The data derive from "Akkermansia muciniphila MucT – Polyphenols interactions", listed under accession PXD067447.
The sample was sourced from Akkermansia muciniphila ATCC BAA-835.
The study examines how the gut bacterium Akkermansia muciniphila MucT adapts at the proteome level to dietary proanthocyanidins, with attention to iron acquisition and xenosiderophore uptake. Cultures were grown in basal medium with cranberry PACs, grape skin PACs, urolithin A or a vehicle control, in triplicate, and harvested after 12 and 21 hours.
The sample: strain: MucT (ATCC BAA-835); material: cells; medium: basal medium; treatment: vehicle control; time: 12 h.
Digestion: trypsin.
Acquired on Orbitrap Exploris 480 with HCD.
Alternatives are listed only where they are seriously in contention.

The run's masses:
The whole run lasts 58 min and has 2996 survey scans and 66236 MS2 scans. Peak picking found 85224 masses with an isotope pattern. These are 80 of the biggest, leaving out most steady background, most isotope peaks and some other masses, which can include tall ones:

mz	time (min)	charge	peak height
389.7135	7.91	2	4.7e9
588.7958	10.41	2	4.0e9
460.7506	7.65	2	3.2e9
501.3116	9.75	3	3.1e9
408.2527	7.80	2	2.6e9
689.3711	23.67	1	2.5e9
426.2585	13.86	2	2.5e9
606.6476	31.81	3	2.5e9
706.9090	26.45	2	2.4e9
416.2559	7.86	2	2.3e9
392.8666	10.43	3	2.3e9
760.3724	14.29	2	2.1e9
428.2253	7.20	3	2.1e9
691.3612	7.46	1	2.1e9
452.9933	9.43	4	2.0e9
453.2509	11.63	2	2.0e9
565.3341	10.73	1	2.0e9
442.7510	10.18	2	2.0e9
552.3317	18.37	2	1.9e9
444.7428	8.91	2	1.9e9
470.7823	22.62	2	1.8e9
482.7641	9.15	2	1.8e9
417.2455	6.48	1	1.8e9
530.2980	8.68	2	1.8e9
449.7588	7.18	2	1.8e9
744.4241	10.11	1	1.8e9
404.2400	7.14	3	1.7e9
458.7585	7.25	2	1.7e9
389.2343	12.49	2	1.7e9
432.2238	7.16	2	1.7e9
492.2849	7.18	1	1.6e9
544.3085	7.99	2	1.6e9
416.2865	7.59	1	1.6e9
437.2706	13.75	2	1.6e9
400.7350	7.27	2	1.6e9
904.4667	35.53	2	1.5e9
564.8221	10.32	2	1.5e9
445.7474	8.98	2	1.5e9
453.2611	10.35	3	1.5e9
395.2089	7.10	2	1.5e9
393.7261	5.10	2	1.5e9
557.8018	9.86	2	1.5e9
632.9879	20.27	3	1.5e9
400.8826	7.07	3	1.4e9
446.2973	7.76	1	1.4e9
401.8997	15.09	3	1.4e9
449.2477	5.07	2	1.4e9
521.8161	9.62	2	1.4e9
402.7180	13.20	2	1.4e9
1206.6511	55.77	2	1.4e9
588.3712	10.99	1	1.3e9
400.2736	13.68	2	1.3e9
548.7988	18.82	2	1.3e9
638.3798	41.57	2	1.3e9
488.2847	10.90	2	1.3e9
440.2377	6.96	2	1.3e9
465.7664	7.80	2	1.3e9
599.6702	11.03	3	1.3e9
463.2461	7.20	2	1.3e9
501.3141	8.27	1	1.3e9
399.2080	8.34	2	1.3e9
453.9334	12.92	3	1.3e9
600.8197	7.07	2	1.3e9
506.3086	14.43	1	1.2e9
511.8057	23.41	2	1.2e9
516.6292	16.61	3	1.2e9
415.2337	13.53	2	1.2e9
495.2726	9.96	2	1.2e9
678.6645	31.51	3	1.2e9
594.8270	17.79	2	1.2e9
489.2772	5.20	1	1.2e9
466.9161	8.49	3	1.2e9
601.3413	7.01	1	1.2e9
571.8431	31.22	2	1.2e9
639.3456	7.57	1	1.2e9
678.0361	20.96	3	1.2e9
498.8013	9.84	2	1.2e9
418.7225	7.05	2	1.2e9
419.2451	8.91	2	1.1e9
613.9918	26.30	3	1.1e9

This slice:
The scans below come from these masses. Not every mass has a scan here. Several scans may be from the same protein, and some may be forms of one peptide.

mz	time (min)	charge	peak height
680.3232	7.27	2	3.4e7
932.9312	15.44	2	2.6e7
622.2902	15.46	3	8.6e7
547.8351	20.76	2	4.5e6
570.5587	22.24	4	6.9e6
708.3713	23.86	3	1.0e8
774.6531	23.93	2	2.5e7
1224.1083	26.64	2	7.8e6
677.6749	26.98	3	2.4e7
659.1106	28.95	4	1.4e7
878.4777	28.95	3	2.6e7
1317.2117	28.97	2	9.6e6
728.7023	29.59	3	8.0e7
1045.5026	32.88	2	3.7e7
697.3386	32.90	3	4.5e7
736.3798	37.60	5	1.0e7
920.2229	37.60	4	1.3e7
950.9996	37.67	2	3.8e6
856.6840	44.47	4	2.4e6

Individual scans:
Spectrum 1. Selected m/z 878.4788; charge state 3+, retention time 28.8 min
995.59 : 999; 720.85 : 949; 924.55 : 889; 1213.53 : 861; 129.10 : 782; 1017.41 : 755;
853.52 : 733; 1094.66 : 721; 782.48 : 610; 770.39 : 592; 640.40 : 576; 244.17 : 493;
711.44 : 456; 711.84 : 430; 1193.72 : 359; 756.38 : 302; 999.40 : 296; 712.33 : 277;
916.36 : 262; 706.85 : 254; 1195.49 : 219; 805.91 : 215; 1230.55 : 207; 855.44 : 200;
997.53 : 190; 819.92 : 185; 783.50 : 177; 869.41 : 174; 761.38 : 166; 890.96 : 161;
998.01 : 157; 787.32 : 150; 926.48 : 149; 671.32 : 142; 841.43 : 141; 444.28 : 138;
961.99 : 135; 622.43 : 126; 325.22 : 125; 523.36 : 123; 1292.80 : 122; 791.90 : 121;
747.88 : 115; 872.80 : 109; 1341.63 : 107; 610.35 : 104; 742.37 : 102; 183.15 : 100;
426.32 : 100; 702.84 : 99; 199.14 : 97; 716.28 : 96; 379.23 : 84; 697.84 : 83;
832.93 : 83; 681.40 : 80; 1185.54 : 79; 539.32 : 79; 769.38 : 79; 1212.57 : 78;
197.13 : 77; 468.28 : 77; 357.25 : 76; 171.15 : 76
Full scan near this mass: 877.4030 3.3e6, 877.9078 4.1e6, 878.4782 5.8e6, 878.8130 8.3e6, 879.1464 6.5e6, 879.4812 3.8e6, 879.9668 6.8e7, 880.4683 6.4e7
Leading candidate: ETSSSSHAETPVKVVVAAAAAPVSLPK (very high)
Protein: PA14 domain-containing protein (Amuc_1246, B2URI6)
Identified fragments: 129.10 -> y1-H2O; 171.15 -> internal VV-CO; 197.13 -> internal PV; 199.14 -> internal VV; 244.17 -> y2; 325.22 -> internal PVK; 357.25 -> y3; 444.28 -> y4; 523.36 -> internal PVKVV; 539.32 -> y12-NH3++; 622.43 -> internal PVKVVV; 640.40 -> y6; 671.32 -> b13++; 711.44 -> y7; 711.84 -> b14-H2O++; 720.85 -> b14++; 761.38 -> b15-H2O++; 770.39 -> b15++; 782.48 -> y8; 787.32 -> b8; 819.92 -> b16++; 853.52 -> y9; 855.44 -> b17++; 872.80 -> precursor-NH3+++; 890.96 -> b18++; 916.36 -> b9; 924.55 -> y10; 926.48 -> b19++; 961.99 -> b20++; 995.59 -> y11; 999.40 -> b10-H2O; 1017.41 -> b10; 1094.66 -> y12; 1185.54 -> a12; 1193.72 -> y13; 1213.53 -> b12; 1292.80 -> y14; 1341.63 -> b13

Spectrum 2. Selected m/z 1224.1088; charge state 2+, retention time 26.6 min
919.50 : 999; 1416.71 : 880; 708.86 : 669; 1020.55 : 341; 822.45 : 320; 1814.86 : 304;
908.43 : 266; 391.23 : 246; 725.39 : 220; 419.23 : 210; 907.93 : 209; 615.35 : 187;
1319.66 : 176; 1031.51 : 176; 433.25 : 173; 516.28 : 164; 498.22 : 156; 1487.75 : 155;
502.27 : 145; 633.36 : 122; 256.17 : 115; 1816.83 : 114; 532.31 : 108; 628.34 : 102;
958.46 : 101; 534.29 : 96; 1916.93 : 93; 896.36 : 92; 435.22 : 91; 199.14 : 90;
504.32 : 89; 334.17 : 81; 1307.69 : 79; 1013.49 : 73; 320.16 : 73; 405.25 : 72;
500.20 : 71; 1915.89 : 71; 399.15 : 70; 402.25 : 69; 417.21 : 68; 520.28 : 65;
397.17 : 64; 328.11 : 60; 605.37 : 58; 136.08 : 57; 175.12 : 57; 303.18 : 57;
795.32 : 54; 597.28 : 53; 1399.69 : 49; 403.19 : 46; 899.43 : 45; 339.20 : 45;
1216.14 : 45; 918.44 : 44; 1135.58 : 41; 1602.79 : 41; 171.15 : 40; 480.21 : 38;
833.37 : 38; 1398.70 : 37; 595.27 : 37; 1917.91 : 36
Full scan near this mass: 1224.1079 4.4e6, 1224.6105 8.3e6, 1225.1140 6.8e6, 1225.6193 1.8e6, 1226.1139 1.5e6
Leading candidate: VVGYITPDDAPPSDTPPPPEVQR (very high)
Protein: PA14 domain-containing protein (Amuc_1246, B2URI6)
Identified fragments: 136.08 -> immonium Y; 171.15 -> a2; 175.12 -> y1; 199.14 -> b2; 256.17 -> b3; 303.18 -> y2; 320.16 -> internal VGY; 328.11 -> internal PDD; 334.17 -> internal GYI; 391.23 -> a4; 397.17 -> internal PPSD; 399.15 -> internal PDDA; 402.25 -> y3; 419.23 -> b4; 433.25 -> internal VGYI; 435.22 -> internal GYIT; 498.22 -> internal PPSDT; 504.32 -> a5; 520.28 -> internal PPPEV; 532.31 -> b5; 595.27 -> internal PPSDTP; 605.37 -> a6; 615.35 -> b6-H2O; 628.34 -> y5; 633.36 -> b6; 708.86 -> y13++; 725.39 -> y6; 822.45 -> y7; 899.43 -> y17-NH3++; 907.93 -> y17++; 908.43 -> y17++ isotope; 919.50 -> y8; 958.46 -> y18++; 1013.49 -> b10-H2O; 1020.55 -> y9; 1031.51 -> b10; 1135.58 -> y10; 1319.66 -> y12; 1398.70 -> y13-H2O; 1399.69 -> y13-NH3; 1416.71 -> y13; 1487.75 -> y14; 1602.79 -> y15; 1814.86 -> y17; 1915.89 -> y18; 1916.93 -> b19

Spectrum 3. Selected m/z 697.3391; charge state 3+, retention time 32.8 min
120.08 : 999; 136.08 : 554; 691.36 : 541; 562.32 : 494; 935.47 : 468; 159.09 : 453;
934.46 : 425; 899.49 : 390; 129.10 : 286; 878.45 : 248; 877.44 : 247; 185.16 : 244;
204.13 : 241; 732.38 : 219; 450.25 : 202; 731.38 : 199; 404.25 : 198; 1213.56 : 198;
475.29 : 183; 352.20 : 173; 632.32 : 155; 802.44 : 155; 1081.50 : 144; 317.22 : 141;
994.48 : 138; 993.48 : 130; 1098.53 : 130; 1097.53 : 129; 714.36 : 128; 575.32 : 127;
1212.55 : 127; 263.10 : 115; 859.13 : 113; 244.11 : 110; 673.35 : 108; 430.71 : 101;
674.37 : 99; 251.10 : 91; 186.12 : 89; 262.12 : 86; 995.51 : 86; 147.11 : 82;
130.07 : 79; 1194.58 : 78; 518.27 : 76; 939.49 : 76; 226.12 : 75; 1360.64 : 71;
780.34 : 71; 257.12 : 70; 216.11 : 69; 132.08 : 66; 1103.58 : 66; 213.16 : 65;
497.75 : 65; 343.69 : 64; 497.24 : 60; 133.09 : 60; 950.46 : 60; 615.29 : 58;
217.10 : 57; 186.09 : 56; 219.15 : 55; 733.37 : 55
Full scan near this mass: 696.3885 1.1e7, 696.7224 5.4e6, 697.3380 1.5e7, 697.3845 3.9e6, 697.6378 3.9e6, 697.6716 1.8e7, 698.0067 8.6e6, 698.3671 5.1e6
Leading candidate: FNKQNVFDYGWESASLGK (very high)
Protein: PA14 domain-containing protein (Amuc_1246, B2URI6)
Identified fragments: 120.08 -> immonium F; 129.10 -> y1-H2O; 136.08 -> immonium Y; 147.11 -> y1; 159.09 -> immonium W; 186.12 -> y2-H2O; 204.13 -> y2; 244.11 -> b2-H2O; 262.12 -> b2; 263.10 -> internal FD; 317.22 -> y3; 404.25 -> y4; 430.71 -> y8-NH3++; 475.29 -> y5; 497.24 -> b8++; 518.27 -> b4; 562.32 -> y6; 615.29 -> b5-NH3; 632.32 -> b5; 673.35 -> y7-H2O; 691.36 -> y7; 714.36 -> b6-NH3; 731.38 -> b6; 877.44 -> y8; 878.45 -> b7; 934.46 -> y9; 935.47 -> y9 isotope; 993.48 -> b8; 994.48 -> b8 isotope; 1097.53 -> y10; 1098.53 -> y10 isotope; 1212.55 -> y11; 1213.56 -> b10

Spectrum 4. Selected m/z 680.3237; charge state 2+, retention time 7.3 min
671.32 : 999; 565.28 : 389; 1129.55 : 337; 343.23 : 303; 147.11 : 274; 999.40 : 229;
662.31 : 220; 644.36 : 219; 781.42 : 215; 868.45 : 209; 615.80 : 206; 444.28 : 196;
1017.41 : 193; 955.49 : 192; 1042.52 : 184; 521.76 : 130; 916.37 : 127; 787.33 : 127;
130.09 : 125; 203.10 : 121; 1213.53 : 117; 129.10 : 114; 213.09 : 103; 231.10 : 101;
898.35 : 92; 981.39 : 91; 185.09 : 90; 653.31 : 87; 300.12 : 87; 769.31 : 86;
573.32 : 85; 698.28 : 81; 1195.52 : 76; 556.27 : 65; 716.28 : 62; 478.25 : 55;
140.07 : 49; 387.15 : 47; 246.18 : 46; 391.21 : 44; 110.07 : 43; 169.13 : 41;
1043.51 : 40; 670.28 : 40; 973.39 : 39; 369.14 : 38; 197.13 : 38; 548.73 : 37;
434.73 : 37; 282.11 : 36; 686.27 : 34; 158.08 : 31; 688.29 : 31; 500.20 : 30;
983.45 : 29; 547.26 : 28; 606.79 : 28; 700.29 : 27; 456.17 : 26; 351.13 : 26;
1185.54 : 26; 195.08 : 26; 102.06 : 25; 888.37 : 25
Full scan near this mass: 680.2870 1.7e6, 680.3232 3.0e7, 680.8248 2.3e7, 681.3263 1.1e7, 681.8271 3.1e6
Against scan 1, the neutral mass is about 1273.78 Da lighter. The peaks in common include that scan's b8, b9, b10 and b12.
Leading candidate: ETSSSSHAETPVK (very high)
Protein: PA14 domain-containing protein (Amuc_1246, B2URI6)
Identified fragments: 102.06 -> a1; 110.07 -> immonium H; 129.10 -> y1-H2O; 130.09 -> y1-NH3; 147.11 -> y1; 169.13 -> internal PV-CO; 197.13 -> internal PV; 203.10 -> a2; 213.09 -> b2-H2O; 231.10 -> b2; 246.18 -> y2; 300.12 -> b3-H2O; 343.23 -> y3; 387.15 -> b4-H2O; 391.21 -> y7++; 434.73 -> y8++; 444.28 -> y4; 478.25 -> y9++; 500.20 -> b10-H2O++; 521.76 -> y10++; 548.73 -> b11-H2O++; 556.27 -> y11-H2O++; 565.28 -> y11++; 573.32 -> y5; 606.79 -> y12-H2O++; 615.80 -> y12++; 644.36 -> y6; 671.32 -> precursor-H2O++; 688.29 -> a7; 698.28 -> b7-H2O; 716.28 -> b7; 769.31 -> b8-H2O; 781.42 -> y7; 787.33 -> b8; 868.45 -> y8; 888.37 -> a9; 898.35 -> b9-H2O; 916.37 -> b9; 955.49 -> y9; 999.40 -> b10-H2O; 1017.41 -> b10; 1042.52 -> y10; 1129.55 -> y11; 1185.54 -> a12; 1195.52 -> b12-H2O; 1213.53 -> b12

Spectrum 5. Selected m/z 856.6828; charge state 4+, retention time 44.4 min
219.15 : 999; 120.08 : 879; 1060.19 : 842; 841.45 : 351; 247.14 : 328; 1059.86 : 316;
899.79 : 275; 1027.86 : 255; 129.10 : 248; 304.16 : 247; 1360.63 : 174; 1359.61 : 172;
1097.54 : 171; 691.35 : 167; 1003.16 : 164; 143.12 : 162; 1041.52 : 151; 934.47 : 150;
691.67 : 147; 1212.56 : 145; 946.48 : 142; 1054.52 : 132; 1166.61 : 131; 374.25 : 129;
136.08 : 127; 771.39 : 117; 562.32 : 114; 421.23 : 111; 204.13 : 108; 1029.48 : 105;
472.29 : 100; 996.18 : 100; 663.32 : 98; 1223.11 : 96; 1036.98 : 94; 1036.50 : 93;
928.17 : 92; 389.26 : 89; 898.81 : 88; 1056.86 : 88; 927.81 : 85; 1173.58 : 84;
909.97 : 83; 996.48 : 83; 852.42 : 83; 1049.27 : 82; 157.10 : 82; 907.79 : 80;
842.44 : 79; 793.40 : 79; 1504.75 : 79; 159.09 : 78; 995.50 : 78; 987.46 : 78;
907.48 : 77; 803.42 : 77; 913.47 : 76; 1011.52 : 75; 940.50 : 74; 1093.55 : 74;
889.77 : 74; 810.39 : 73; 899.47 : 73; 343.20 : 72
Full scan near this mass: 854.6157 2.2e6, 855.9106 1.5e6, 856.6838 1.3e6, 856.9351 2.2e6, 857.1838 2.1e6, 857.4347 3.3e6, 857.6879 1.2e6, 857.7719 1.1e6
Compared with scan 3, the neutral mass is about 1333.71 Da heavier. The peaks in common include that scan's y2, y6, y7, y9, y10 and y11.
Leading candidate: FVGLGDDYLVVRFNKQNVFDYGWESASLGK (high)
Protein: PA14 domain-containing protein (Amuc_1246, B2URI6)
Identified fragments: 120.08 -> immonium F; 129.10 -> y1-H2O; 136.08 -> immonium Y; 157.10 -> internal VG; 159.09 -> immonium W; 204.13 -> y2; 219.15 -> a2; 247.14 -> b2; 304.16 -> b3; 562.32 -> y6; 691.35 -> y7; 852.42 -> precursor-NH3++++; 907.48 -> y23+++; 934.47 -> y9; 1003.16 -> y26+++; 1036.50 -> b27+++; 1036.98 -> y18-NH3++; 1059.86 -> y28+++; 1060.19 -> y28+++ isotope; 1097.54 -> y10; 1212.56 -> y11; 1359.61 -> y12; 1360.63 -> y12 isotope

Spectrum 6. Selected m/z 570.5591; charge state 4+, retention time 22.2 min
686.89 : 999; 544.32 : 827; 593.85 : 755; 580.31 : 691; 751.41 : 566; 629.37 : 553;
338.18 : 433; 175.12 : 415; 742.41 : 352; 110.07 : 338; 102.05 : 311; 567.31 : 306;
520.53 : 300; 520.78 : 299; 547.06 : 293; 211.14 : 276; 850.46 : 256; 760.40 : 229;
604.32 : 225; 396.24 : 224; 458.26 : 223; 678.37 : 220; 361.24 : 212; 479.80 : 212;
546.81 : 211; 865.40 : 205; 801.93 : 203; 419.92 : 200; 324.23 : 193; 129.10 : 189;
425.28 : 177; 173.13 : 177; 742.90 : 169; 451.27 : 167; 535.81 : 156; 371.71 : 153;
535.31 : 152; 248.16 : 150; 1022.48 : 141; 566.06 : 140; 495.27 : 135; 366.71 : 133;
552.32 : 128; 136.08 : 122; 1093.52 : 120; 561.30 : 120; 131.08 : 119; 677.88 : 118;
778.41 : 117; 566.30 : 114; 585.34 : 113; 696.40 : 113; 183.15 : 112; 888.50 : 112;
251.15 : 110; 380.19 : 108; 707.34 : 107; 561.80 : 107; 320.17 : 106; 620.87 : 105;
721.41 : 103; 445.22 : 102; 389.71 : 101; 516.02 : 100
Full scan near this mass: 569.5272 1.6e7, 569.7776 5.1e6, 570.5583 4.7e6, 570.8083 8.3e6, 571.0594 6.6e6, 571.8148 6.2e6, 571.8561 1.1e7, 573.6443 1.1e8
Leading candidate: SLHIEPTEDAVETLRKERR (very high)
Protein: PA14 domain-containing protein (Amuc_1246, B2URI6)
Identified fragments: 102.05 -> immonium E; 110.07 -> immonium H; 173.13 -> a2; 175.12 -> y1; 251.15 -> internal LH; 338.18 -> b3; 380.19 -> internal HIE; 389.71 -> b7++; 396.24 -> y9+++; 419.92 -> y10+++; 445.22 -> b8-H2O++; 451.27 -> b4; 458.26 -> y11+++; 479.80 -> y7++; 520.53 -> y17++++; 520.78 -> y17++++ isotope; 535.31 -> y8-H2O++; 535.81 -> y8-NH3++; 544.32 -> y8++; 566.06 -> precursor-H2O++++; 566.30 -> precursor-NH3++++; 567.31 -> y14+++; 580.31 -> b5; 585.34 -> y9-NH3++; 593.85 -> y9++; 629.37 -> y10++; 677.88 -> y11-H2O++; 678.37 -> y11-NH3++; 686.89 -> y11++; 742.41 -> y12-H2O++; 742.90 -> y12-NH3++; 751.41 -> y12++; 760.40 -> b7-H2O; 778.41 -> b7; 801.93 -> y13++; 850.46 -> y14++; 1022.48 -> b9; 1093.52 -> b10

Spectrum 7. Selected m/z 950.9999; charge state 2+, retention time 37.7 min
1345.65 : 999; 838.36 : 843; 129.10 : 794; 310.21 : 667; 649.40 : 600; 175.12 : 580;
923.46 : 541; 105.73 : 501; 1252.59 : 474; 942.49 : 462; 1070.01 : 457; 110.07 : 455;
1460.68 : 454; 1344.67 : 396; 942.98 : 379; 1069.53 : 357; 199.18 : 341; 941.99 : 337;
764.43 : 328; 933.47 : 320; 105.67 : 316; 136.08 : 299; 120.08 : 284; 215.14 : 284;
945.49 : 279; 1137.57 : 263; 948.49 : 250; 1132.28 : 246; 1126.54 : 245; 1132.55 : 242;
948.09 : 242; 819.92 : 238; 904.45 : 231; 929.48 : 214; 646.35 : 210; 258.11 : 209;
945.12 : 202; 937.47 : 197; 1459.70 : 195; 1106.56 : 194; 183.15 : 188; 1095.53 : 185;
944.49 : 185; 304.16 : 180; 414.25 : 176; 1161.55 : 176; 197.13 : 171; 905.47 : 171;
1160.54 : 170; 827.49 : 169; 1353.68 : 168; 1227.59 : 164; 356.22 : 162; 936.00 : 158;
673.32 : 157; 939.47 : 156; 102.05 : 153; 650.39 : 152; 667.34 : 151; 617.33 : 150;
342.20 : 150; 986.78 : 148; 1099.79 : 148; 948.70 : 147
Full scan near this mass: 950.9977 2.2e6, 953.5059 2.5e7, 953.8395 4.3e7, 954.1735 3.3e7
Leading candidate: SGTFRFVGLGDDYLVVR (high)
Protein: PA14 domain-containing protein (Amuc_1246, B2URI6)
Identified fragments: 120.08 -> immonium F; 136.08 -> immonium Y; 175.12 -> y1; 649.40 -> y5; 764.43 -> y6; 941.99 -> precursor-H2O++; 942.49 -> precursor-NH3++; 948.49 -> b9-NH3; 1106.56 -> y10; 1137.57 -> b11; 1252.59 -> b12

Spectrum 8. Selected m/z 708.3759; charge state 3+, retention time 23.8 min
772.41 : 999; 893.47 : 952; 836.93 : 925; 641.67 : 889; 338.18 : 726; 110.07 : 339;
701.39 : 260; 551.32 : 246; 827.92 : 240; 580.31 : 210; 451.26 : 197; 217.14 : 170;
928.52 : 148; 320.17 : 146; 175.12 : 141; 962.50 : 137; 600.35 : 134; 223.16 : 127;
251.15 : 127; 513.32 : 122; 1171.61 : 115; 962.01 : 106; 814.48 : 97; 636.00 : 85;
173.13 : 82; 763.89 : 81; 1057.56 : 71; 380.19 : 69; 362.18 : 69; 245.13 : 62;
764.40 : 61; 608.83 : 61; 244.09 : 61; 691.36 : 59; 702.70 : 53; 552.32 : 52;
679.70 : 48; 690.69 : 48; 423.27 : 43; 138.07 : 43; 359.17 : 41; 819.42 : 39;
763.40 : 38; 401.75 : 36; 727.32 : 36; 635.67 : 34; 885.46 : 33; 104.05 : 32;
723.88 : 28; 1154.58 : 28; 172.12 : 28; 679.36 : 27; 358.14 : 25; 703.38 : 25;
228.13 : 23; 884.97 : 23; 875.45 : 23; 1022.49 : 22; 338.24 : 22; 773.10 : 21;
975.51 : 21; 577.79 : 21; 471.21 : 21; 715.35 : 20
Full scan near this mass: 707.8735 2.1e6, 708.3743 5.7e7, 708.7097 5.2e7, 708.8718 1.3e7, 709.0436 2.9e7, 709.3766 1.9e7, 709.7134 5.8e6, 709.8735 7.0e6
Against scan 6, the neutral mass is about 156.10 Da lighter. Shared peaks include that scan's b3, b4, b5, b9 and y1. Moved by the same mass, divided by the ion's charge: that scan's y7++ to 401.75 (y6++ here), y10++ to 551.32 (y9++ here), y11++ to 608.83 (y10++ here), y13++ to 723.88 (y12++ here), y14++ to 772.41 (y13++ here).
Leading candidate: SLHIEPTEDAVETLRKER (very high)
Protein: PA14 domain-containing protein (Amuc_1246, B2URI6)
Identified fragments: 110.07 -> immonium H; 173.13 -> a2; 175.12 -> y1; 223.16 -> internal LH-CO; 251.15 -> internal LH; 320.17 -> b3-H2O; 338.18 -> b3; 362.18 -> internal HIE-H2O; 380.19 -> internal HIE; 401.75 -> y6++; 423.27 -> a4; 451.26 -> b4; 551.32 -> y9++; 552.32 -> a5; 580.31 -> b5; 608.83 -> y10++; 641.67 -> y16+++; 679.36 -> y17+++; 679.70 -> y17+++ isotope; 702.70 -> precursor-NH3+++; 723.88 -> y12++; 763.40 -> y13-H2O++; 763.89 -> y13-NH3++; 772.41 -> y13++; 827.92 -> y14-H2O++; 836.93 -> y14++; 884.97 -> y15-NH3++; 893.47 -> y15++; 962.01 -> y16++; 962.50 -> y16++ isotope; 1022.49 -> b9
Likely interfering peptide: MINENLTSPQLR/2 at m/z 708.37, with 245.13 -> b2; 359.17 -> b3; 513.32 -> y4; 600.35 -> y5; 701.39 -> y6; 814.48 -> y7; 928.52 -> y8; 1057.56 -> y9; 1171.61 -> y10

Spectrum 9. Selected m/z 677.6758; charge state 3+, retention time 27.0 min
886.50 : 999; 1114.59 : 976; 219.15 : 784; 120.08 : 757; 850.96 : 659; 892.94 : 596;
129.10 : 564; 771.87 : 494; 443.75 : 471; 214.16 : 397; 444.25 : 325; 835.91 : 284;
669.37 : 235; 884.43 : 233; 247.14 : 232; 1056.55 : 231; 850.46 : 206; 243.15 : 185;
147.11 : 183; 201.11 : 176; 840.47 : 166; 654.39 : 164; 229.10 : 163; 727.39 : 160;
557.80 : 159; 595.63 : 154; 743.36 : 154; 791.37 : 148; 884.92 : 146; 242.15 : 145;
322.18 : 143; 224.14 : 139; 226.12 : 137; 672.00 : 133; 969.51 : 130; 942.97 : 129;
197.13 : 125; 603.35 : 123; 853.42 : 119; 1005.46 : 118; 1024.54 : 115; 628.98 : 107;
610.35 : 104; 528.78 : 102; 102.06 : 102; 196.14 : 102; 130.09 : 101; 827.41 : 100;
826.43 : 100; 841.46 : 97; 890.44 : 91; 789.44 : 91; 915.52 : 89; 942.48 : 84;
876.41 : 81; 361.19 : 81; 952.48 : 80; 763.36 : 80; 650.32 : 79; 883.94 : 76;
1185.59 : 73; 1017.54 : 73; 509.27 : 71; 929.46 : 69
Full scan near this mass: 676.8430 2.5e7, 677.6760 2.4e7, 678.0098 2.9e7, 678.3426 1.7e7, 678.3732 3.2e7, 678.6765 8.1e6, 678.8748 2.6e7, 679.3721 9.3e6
Leading candidate: FVNKGWNESELNRFYK (very high)
Protein: PA14 domain-containing protein (Amuc_1246, B2URI6)
Identified fragments: 102.06 -> immonium E; 120.08 -> immonium F; 129.10 -> y1-H2O; 130.09 -> y1-NH3; 147.11 -> y1; 219.15 -> a2; 247.14 -> b2; 361.19 -> b3; 528.78 -> y8++; 595.63 -> y14+++; 650.32 -> y10++; 672.00 -> precursor-NH3+++; 727.39 -> y5; 743.36 -> y11++; 763.36 -> y12-NH3++; 771.87 -> y12++; 827.41 -> y13-NH3++; 835.91 -> y13++; 840.47 -> y6; 883.94 -> y14-H2O++; 884.43 -> y14-NH3++; 892.94 -> y14++; 942.48 -> y15++; 952.48 -> y7-NH3; 969.51 -> y7; 1056.55 -> y8; 1185.59 -> y9
Likely interfering peptide: DFSRGDLVDAEGDPIPAEK/3 at m/z 677.66, with 444.25 -> y4; 654.39 -> y6; 791.37 -> b7; 826.43 -> y8; 890.44 -> b8; 1005.46 -> b9

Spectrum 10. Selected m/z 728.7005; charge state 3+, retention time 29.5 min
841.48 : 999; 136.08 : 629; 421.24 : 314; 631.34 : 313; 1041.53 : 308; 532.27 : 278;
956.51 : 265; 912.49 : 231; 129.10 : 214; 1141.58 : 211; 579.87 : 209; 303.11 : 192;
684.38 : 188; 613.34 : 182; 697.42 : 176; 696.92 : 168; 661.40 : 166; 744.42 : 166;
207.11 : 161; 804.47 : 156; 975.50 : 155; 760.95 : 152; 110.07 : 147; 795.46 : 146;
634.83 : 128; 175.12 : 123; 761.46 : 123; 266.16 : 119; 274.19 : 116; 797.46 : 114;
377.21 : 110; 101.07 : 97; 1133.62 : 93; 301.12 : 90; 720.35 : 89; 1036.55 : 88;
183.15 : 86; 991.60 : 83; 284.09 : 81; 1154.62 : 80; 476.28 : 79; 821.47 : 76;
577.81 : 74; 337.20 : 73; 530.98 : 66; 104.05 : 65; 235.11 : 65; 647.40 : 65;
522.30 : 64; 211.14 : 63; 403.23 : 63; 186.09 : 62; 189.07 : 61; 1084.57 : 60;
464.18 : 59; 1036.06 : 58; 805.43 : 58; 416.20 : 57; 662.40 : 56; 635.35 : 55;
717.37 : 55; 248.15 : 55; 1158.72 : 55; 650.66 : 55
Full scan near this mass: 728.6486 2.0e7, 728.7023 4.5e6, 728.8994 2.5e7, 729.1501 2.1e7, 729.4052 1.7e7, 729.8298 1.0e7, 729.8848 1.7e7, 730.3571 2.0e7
Leading candidate: AYGC(pam)DDKVKPSQWLAIYR (very low)
Protein: PA14 domain-containing protein (Amuc_1246, B2URI6), if the peptide is right
Identified fragments: 101.07 -> immonium Q; 136.08 -> immonium Y; 175.12 -> y1; 207.11 -> a2; 235.11 -> b2; 522.30 -> y4; 821.47 -> y6; 975.50 -> y16++; 1036.55 -> y8; 1133.62 -> y9

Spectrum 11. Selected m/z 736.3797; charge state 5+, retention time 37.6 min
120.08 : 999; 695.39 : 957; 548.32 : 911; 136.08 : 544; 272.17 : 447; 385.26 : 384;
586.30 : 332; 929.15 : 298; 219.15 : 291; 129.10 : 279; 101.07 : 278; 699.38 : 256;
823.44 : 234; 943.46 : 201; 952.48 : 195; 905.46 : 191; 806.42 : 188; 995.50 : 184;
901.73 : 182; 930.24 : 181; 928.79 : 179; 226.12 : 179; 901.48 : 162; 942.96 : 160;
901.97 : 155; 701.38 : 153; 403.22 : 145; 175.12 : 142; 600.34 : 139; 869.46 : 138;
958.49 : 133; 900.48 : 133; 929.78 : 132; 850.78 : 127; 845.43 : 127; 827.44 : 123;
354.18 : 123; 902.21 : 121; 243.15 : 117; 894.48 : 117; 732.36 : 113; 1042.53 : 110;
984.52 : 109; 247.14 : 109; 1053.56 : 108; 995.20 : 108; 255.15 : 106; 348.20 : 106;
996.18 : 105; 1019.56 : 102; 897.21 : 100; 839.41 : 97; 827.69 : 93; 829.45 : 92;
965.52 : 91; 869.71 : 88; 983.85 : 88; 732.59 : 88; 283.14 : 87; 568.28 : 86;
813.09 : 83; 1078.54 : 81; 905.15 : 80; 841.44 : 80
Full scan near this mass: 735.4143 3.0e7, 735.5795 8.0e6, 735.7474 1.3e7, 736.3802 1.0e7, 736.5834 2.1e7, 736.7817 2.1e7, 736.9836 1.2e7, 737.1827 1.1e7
Leading candidate: FVNKGWNESELNRFYKAPQQLYAAQFYIPR (high)
Protein: PA14 domain-containing protein (Amuc_1246, B2URI6)
Identified fragments: 101.07 -> immonium Q; 120.08 -> immonium F; 136.08 -> immonium Y; 175.12 -> y1; 219.15 -> a2; 226.12 -> internal PQ; 243.15 -> internal NK; 247.14 -> b2; 255.15 -> y2-NH3; 272.17 -> y2; 348.20 -> y5++; 354.18 -> internal PQQ; 385.26 -> y3; 548.32 -> y4; 695.39 -> y5; 806.42 -> y6-NH3; 813.09 -> b20+++; 823.44 -> y6; 850.78 -> b21+++; 894.48 -> y7; 928.79 -> b23+++; 942.96 -> b15++; 943.46 -> b15++ isotope; 952.48 -> b24+++; 965.52 -> y8; 1042.53 -> b17++

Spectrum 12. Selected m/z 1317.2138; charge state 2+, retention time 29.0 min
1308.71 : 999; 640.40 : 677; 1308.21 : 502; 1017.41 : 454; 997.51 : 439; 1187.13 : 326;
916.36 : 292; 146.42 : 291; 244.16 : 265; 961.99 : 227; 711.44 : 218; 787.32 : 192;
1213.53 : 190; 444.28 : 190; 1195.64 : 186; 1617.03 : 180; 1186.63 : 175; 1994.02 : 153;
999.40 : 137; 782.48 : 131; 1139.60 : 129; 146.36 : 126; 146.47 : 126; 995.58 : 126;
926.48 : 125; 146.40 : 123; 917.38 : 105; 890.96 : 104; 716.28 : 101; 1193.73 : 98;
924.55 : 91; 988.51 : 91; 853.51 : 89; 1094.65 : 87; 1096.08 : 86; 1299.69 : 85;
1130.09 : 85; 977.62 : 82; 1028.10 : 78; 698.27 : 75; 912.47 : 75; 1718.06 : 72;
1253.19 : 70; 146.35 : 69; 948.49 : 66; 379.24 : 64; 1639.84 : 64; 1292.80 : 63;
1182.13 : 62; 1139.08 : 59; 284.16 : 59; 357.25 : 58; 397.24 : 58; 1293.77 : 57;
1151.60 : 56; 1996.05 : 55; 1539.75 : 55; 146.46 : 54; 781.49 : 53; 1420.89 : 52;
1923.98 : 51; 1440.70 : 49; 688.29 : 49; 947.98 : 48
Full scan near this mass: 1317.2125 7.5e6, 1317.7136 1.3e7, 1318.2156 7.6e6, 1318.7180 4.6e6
Same neutral mass as scan 1, at another charge and at about the same time. The peaks in common include that scan's y7, y8, y9, y10, y11, y12, y13 and y14.
Leading candidate: ETSSSSHAETPVKVVVAAAAAPVSLPK (very high)
Protein: PA14 domain-containing protein (Amuc_1246, B2URI6)
Identified fragments: 244.16 -> y2; 284.16 -> internal PVS; 357.25 -> y3; 397.24 -> internal PVSL; 444.28 -> y4; 640.40 -> y6; 688.29 -> a7; 698.27 -> b7-H2O; 711.44 -> y7; 716.28 -> b7; 782.48 -> y8; 787.32 -> b8; 853.51 -> y9; 890.96 -> b18++; 916.36 -> b9; 924.55 -> y10; 926.48 -> b19++; 961.99 -> b20++; 988.51 -> b21-H2O++; 995.58 -> y11; 997.51 -> b21++; 999.40 -> b10-H2O; 1017.41 -> b10; 1028.10 -> y21++; 1094.65 -> y12; 1130.09 -> b24-H2O++; 1139.08 -> b24++; 1186.63 -> b25-H2O++; 1187.13 -> b25-NH3++; 1193.73 -> y13; 1195.64 -> b25++; 1213.53 -> b12; 1292.80 -> y14; 1308.21 -> precursor-H2O++; 1308.71 -> precursor-NH3++; 1420.89 -> y15; 1440.70 -> b14; 1539.75 -> b15; 1617.03 -> y17; 1718.06 -> y18; 1994.02 -> b21

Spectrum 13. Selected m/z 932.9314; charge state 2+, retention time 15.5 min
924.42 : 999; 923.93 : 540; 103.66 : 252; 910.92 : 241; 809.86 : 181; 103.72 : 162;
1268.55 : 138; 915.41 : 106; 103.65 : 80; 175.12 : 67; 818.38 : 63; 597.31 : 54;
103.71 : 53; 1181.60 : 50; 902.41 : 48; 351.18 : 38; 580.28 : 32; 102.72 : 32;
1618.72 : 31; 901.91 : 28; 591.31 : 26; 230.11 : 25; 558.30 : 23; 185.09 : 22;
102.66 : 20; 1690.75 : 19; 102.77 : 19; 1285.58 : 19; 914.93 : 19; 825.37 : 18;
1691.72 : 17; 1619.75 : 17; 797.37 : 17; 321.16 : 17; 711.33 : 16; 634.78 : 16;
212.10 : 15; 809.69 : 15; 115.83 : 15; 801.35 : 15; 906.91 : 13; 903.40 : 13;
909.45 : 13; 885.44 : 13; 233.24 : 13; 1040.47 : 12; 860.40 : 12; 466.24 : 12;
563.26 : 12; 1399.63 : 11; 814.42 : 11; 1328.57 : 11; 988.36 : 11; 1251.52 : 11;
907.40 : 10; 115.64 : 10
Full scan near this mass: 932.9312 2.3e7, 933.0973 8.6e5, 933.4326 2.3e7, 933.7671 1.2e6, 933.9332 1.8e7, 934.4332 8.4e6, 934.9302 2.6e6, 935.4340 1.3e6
Leading candidate: QTPGGRPTNMNMNQYR (very high)
Protein: PA14 domain-containing protein (Amuc_1246, B2URI6)
Identified fragments: 175.12 -> y1; 212.10 -> b2-H2O; 230.11 -> b2; 321.16 -> y2-NH3; 466.24 -> y3; 563.26 -> y4-NH3; 580.28 -> y4; 597.31 -> b6; 634.78 -> y10++; 711.33 -> y5; 809.86 -> y14-NH3++; 818.38 -> y14++; 825.37 -> y6; 860.40 -> y15-NH3++; 909.45 -> b9; 923.93 -> precursor-H2O++; 924.42 -> precursor-NH3++; 1251.52 -> y10-NH3; 1268.55 -> y10; 1285.58 -> b12; 1399.63 -> b13; 1618.72 -> y14-NH3; 1690.75 -> b15

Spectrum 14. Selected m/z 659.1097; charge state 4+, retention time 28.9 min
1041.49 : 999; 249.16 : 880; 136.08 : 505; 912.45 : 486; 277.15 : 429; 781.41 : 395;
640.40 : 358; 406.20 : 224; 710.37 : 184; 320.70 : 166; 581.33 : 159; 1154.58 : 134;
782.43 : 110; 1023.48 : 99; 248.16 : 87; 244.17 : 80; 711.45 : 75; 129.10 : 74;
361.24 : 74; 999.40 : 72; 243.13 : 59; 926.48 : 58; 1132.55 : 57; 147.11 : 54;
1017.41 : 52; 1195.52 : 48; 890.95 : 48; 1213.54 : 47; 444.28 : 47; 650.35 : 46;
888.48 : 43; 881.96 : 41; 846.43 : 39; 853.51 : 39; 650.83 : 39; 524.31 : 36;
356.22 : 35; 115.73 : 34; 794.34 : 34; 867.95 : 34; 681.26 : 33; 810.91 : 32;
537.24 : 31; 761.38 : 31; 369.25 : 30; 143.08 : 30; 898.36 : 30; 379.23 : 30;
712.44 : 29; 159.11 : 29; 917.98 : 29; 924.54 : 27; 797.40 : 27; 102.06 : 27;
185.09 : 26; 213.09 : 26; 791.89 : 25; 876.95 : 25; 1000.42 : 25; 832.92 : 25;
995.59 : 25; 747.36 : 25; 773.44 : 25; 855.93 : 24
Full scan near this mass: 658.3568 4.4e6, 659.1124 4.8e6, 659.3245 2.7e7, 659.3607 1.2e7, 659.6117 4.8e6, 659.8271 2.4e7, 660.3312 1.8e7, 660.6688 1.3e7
The same neutral mass as scan 12, at another charge and at about the same time. Recurring here: scan 12's b19++, y2, y4, y6, y7, y9, y10 and y11.
Leading candidate: ETSSSSHAETPVKVVVAAAAAPVSLPK (high)
Protein: PA14 domain-containing protein (Amuc_1246, B2URI6)
Identified fragments: 102.06 -> a1; 129.10 -> y1-H2O; 147.11 -> y1; 213.09 -> b2-H2O; 244.17 -> y2; 320.70 -> y6++; 356.22 -> y7++; 369.25 -> internal VVVA; 444.28 -> y4; 640.40 -> y6; 711.45 -> y7; 761.38 -> b15-H2O++; 810.91 -> b16-H2O++; 846.43 -> b17-H2O++; 853.51 -> y9; 881.96 -> b18-H2O++; 890.95 -> b18++; 898.36 -> b9-H2O; 917.98 -> b19-NH3++; 924.54 -> y10; 926.48 -> b19++; 995.59 -> y11; 999.40 -> b10-H2O; 1017.41 -> b10; 1195.52 -> b12-H2O; 1213.54 -> b12
Likely interfering peptide: YLEMAEGYITK/2 at m/z 659.32, with 248.16 -> y2; 277.15 -> b2; 361.24 -> y3; 406.20 -> b3; 524.31 -> y4; 537.24 -> b4; 581.33 -> y5; 710.37 -> y6; 781.41 -> y7; 794.34 -> b7; 912.45 -> y8; 1041.49 -> y9; 1154.58 -> y10

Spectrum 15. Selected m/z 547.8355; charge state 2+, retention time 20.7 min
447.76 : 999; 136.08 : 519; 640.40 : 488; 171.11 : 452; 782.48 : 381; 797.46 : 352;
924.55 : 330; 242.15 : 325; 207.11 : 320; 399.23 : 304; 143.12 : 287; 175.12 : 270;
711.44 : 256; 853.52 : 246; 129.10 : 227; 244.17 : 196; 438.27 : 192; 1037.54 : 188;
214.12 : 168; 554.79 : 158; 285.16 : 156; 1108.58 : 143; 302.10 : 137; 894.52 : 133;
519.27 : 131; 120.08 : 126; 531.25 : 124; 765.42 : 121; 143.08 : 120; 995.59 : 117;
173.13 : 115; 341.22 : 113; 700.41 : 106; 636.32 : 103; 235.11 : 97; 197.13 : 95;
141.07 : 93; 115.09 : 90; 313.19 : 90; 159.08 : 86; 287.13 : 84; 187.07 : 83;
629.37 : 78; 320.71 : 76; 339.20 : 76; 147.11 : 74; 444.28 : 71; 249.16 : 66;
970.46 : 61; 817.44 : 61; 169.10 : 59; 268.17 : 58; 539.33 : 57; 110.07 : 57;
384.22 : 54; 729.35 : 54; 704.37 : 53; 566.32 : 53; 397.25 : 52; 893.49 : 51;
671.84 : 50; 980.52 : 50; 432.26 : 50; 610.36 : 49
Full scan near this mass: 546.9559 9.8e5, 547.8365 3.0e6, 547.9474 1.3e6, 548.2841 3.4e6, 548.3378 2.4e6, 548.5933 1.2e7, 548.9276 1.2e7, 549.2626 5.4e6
Against scan 14, the neutral mass is about 1538.75 Da lighter. The peaks in common include scan 14's y2, y4, y6, y6++, y7, y9, y10 and y11.
Leading candidate: VAAAAAPVSLPK (very high)
Protein: PA14 domain-containing protein (Amuc_1246, B2URI6)
Identified fragments: 129.10 -> y1-H2O; 143.12 -> a2; 147.11 -> y1; 171.11 -> b2; 214.12 -> internal AAA; 242.15 -> b3; 244.17 -> y2; 268.17 -> internal APV; 285.16 -> internal AAAA; 313.19 -> b4; 320.71 -> y6++; 339.20 -> internal AAPV; 384.22 -> b5; 397.25 -> internal PVSL; 444.28 -> y4; 640.40 -> y6; 711.44 -> y7; 782.48 -> y8; 853.52 -> y9; 924.55 -> y10; 995.59 -> y11

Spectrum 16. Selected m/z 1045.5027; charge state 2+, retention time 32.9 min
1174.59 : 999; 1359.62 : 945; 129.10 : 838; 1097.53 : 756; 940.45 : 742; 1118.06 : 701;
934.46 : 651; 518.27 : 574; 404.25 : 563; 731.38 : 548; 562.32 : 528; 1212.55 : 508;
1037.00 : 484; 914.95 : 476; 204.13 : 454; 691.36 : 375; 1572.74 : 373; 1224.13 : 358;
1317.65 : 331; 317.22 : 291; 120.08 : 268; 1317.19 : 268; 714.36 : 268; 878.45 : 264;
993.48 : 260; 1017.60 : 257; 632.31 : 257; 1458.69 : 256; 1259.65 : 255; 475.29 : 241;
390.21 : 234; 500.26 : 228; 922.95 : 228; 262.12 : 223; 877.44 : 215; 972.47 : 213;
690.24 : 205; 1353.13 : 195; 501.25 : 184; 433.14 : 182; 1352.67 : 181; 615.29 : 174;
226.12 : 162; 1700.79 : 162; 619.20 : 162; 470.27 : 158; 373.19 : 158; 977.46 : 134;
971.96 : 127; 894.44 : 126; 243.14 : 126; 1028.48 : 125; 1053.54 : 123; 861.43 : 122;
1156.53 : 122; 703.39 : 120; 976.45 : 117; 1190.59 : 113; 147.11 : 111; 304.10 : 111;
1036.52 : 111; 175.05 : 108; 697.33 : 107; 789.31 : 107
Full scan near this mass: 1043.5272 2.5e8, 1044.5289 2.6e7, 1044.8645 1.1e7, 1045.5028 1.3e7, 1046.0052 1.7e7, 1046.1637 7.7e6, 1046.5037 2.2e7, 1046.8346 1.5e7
Same neutral mass as scan 3, in a different charge state and at about the same time. The peaks in common include that scan's y4, y5, y6, y7, y8, y9, y10 and y11.
Leading candidate: FNKQNVFDYGWESASLGK (very high)
Protein: PA14 domain-containing protein (Amuc_1246, B2URI6)
Identified fragments: 120.08 -> immonium F; 129.10 -> y1-H2O; 147.11 -> y1; 204.13 -> y2; 243.14 -> internal NK; 262.12 -> b2; 317.22 -> y3; 373.19 -> b3-NH3; 390.21 -> b3; 404.25 -> y4; 470.27 -> internal KQNV; 475.29 -> y5; 500.26 -> b4-H2O; 501.25 -> b4-NH3; 518.27 -> b4; 562.32 -> y6; 615.29 -> b5-NH3; 632.31 -> b5; 691.36 -> y7; 703.39 -> a6; 714.36 -> b6-NH3; 731.38 -> b6; 861.43 -> b7-NH3; 877.44 -> y8; 878.45 -> b7; 914.95 -> y16++; 934.46 -> y9; 971.96 -> y17++; 972.47 -> y17++ isotope; 976.45 -> b8-NH3; 993.48 -> b8; 1037.00 -> precursor-NH3++; 1097.53 -> y10; 1212.55 -> y11; 1359.62 -> y12; 1458.69 -> y13; 1572.74 -> y14; 1700.79 -> y15
Likely interfering peptide: ACEEADAVLFGSVGGPKWEHLPANEQPER/3 at m/z 1046.17, with 175.05 -> b2; 304.10 -> b3; 433.14 -> b4; 619.20 -> b6; 690.24 -> b7; 789.31 -> b8; 940.45 -> y8; 1053.54 -> y9; 1190.59 -> y10

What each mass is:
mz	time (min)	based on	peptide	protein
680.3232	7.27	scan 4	ETSSSSHAETPVK	PA14 domain-containing protein (B2URI6)
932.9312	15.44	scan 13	QTPGGRPTNMNMNQYR	PA14 domain-containing protein (B2URI6)
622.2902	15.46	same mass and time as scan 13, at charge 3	QTPGGRPTNMNMNQYR	PA14 domain-containing protein (B2URI6)
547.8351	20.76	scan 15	VAAAAAPVSLPK	PA14 domain-containing protein (B2URI6)
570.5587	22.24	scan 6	SLHIEPTEDAVETLRKERR	PA14 domain-containing protein (B2URI6)
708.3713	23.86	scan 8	SLHIEPTEDAVETLRKER	PA14 domain-containing protein (B2URI6)
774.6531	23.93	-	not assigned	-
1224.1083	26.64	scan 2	VVGYITPDDAPPSDTPPPPEVQR	PA14 domain-containing protein (B2URI6)
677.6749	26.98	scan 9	FVNKGWNESELNRFYK	PA14 domain-containing protein (B2URI6)
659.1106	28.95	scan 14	ETSSSSHAETPVKVVVAAAAAPVSLPK	PA14 domain-containing protein (B2URI6)
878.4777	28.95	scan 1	ETSSSSHAETPVKVVVAAAAAPVSLPK	PA14 domain-containing protein (B2URI6)
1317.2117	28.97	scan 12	ETSSSSHAETPVKVVVAAAAAPVSLPK	PA14 domain-containing protein (B2URI6)
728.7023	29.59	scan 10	AYGC(pam)DDKVKPSQWLAIYR (only a guess)	PA14 domain-containing protein (B2URI6), if the peptide is right
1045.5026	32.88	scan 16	FNKQNVFDYGWESASLGK	PA14 domain-containing protein (B2URI6)
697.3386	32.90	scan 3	FNKQNVFDYGWESASLGK	PA14 domain-containing protein (B2URI6)
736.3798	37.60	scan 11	FVNKGWNESELNRFYKAPQQLYAAQFYIPR	PA14 domain-containing protein (B2URI6)
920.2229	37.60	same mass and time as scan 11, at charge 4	FVNKGWNESELNRFYKAPQQLYAAQFYIPR	PA14 domain-containing protein (B2URI6)
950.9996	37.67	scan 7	SGTFRFVGLGDDYLVVR	PA14 domain-containing protein (B2URI6)
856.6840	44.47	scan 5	FVGLGDDYLVVRFNKQNVFDYGWESASLGK	PA14 domain-containing protein (B2URI6)

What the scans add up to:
- Scans 1, 2, 3, 4, 5, 6, 7, 8, 9, 11, 12, 13, 14, 15 and 16: 12 peptides of PA14 domain-containing protein (Amuc_1246, B2URI6). These scans cover residues 2-20, 56-105, 159-174, 180-209 and 243-277 of its 415 residues. Scan 10 may belong here too.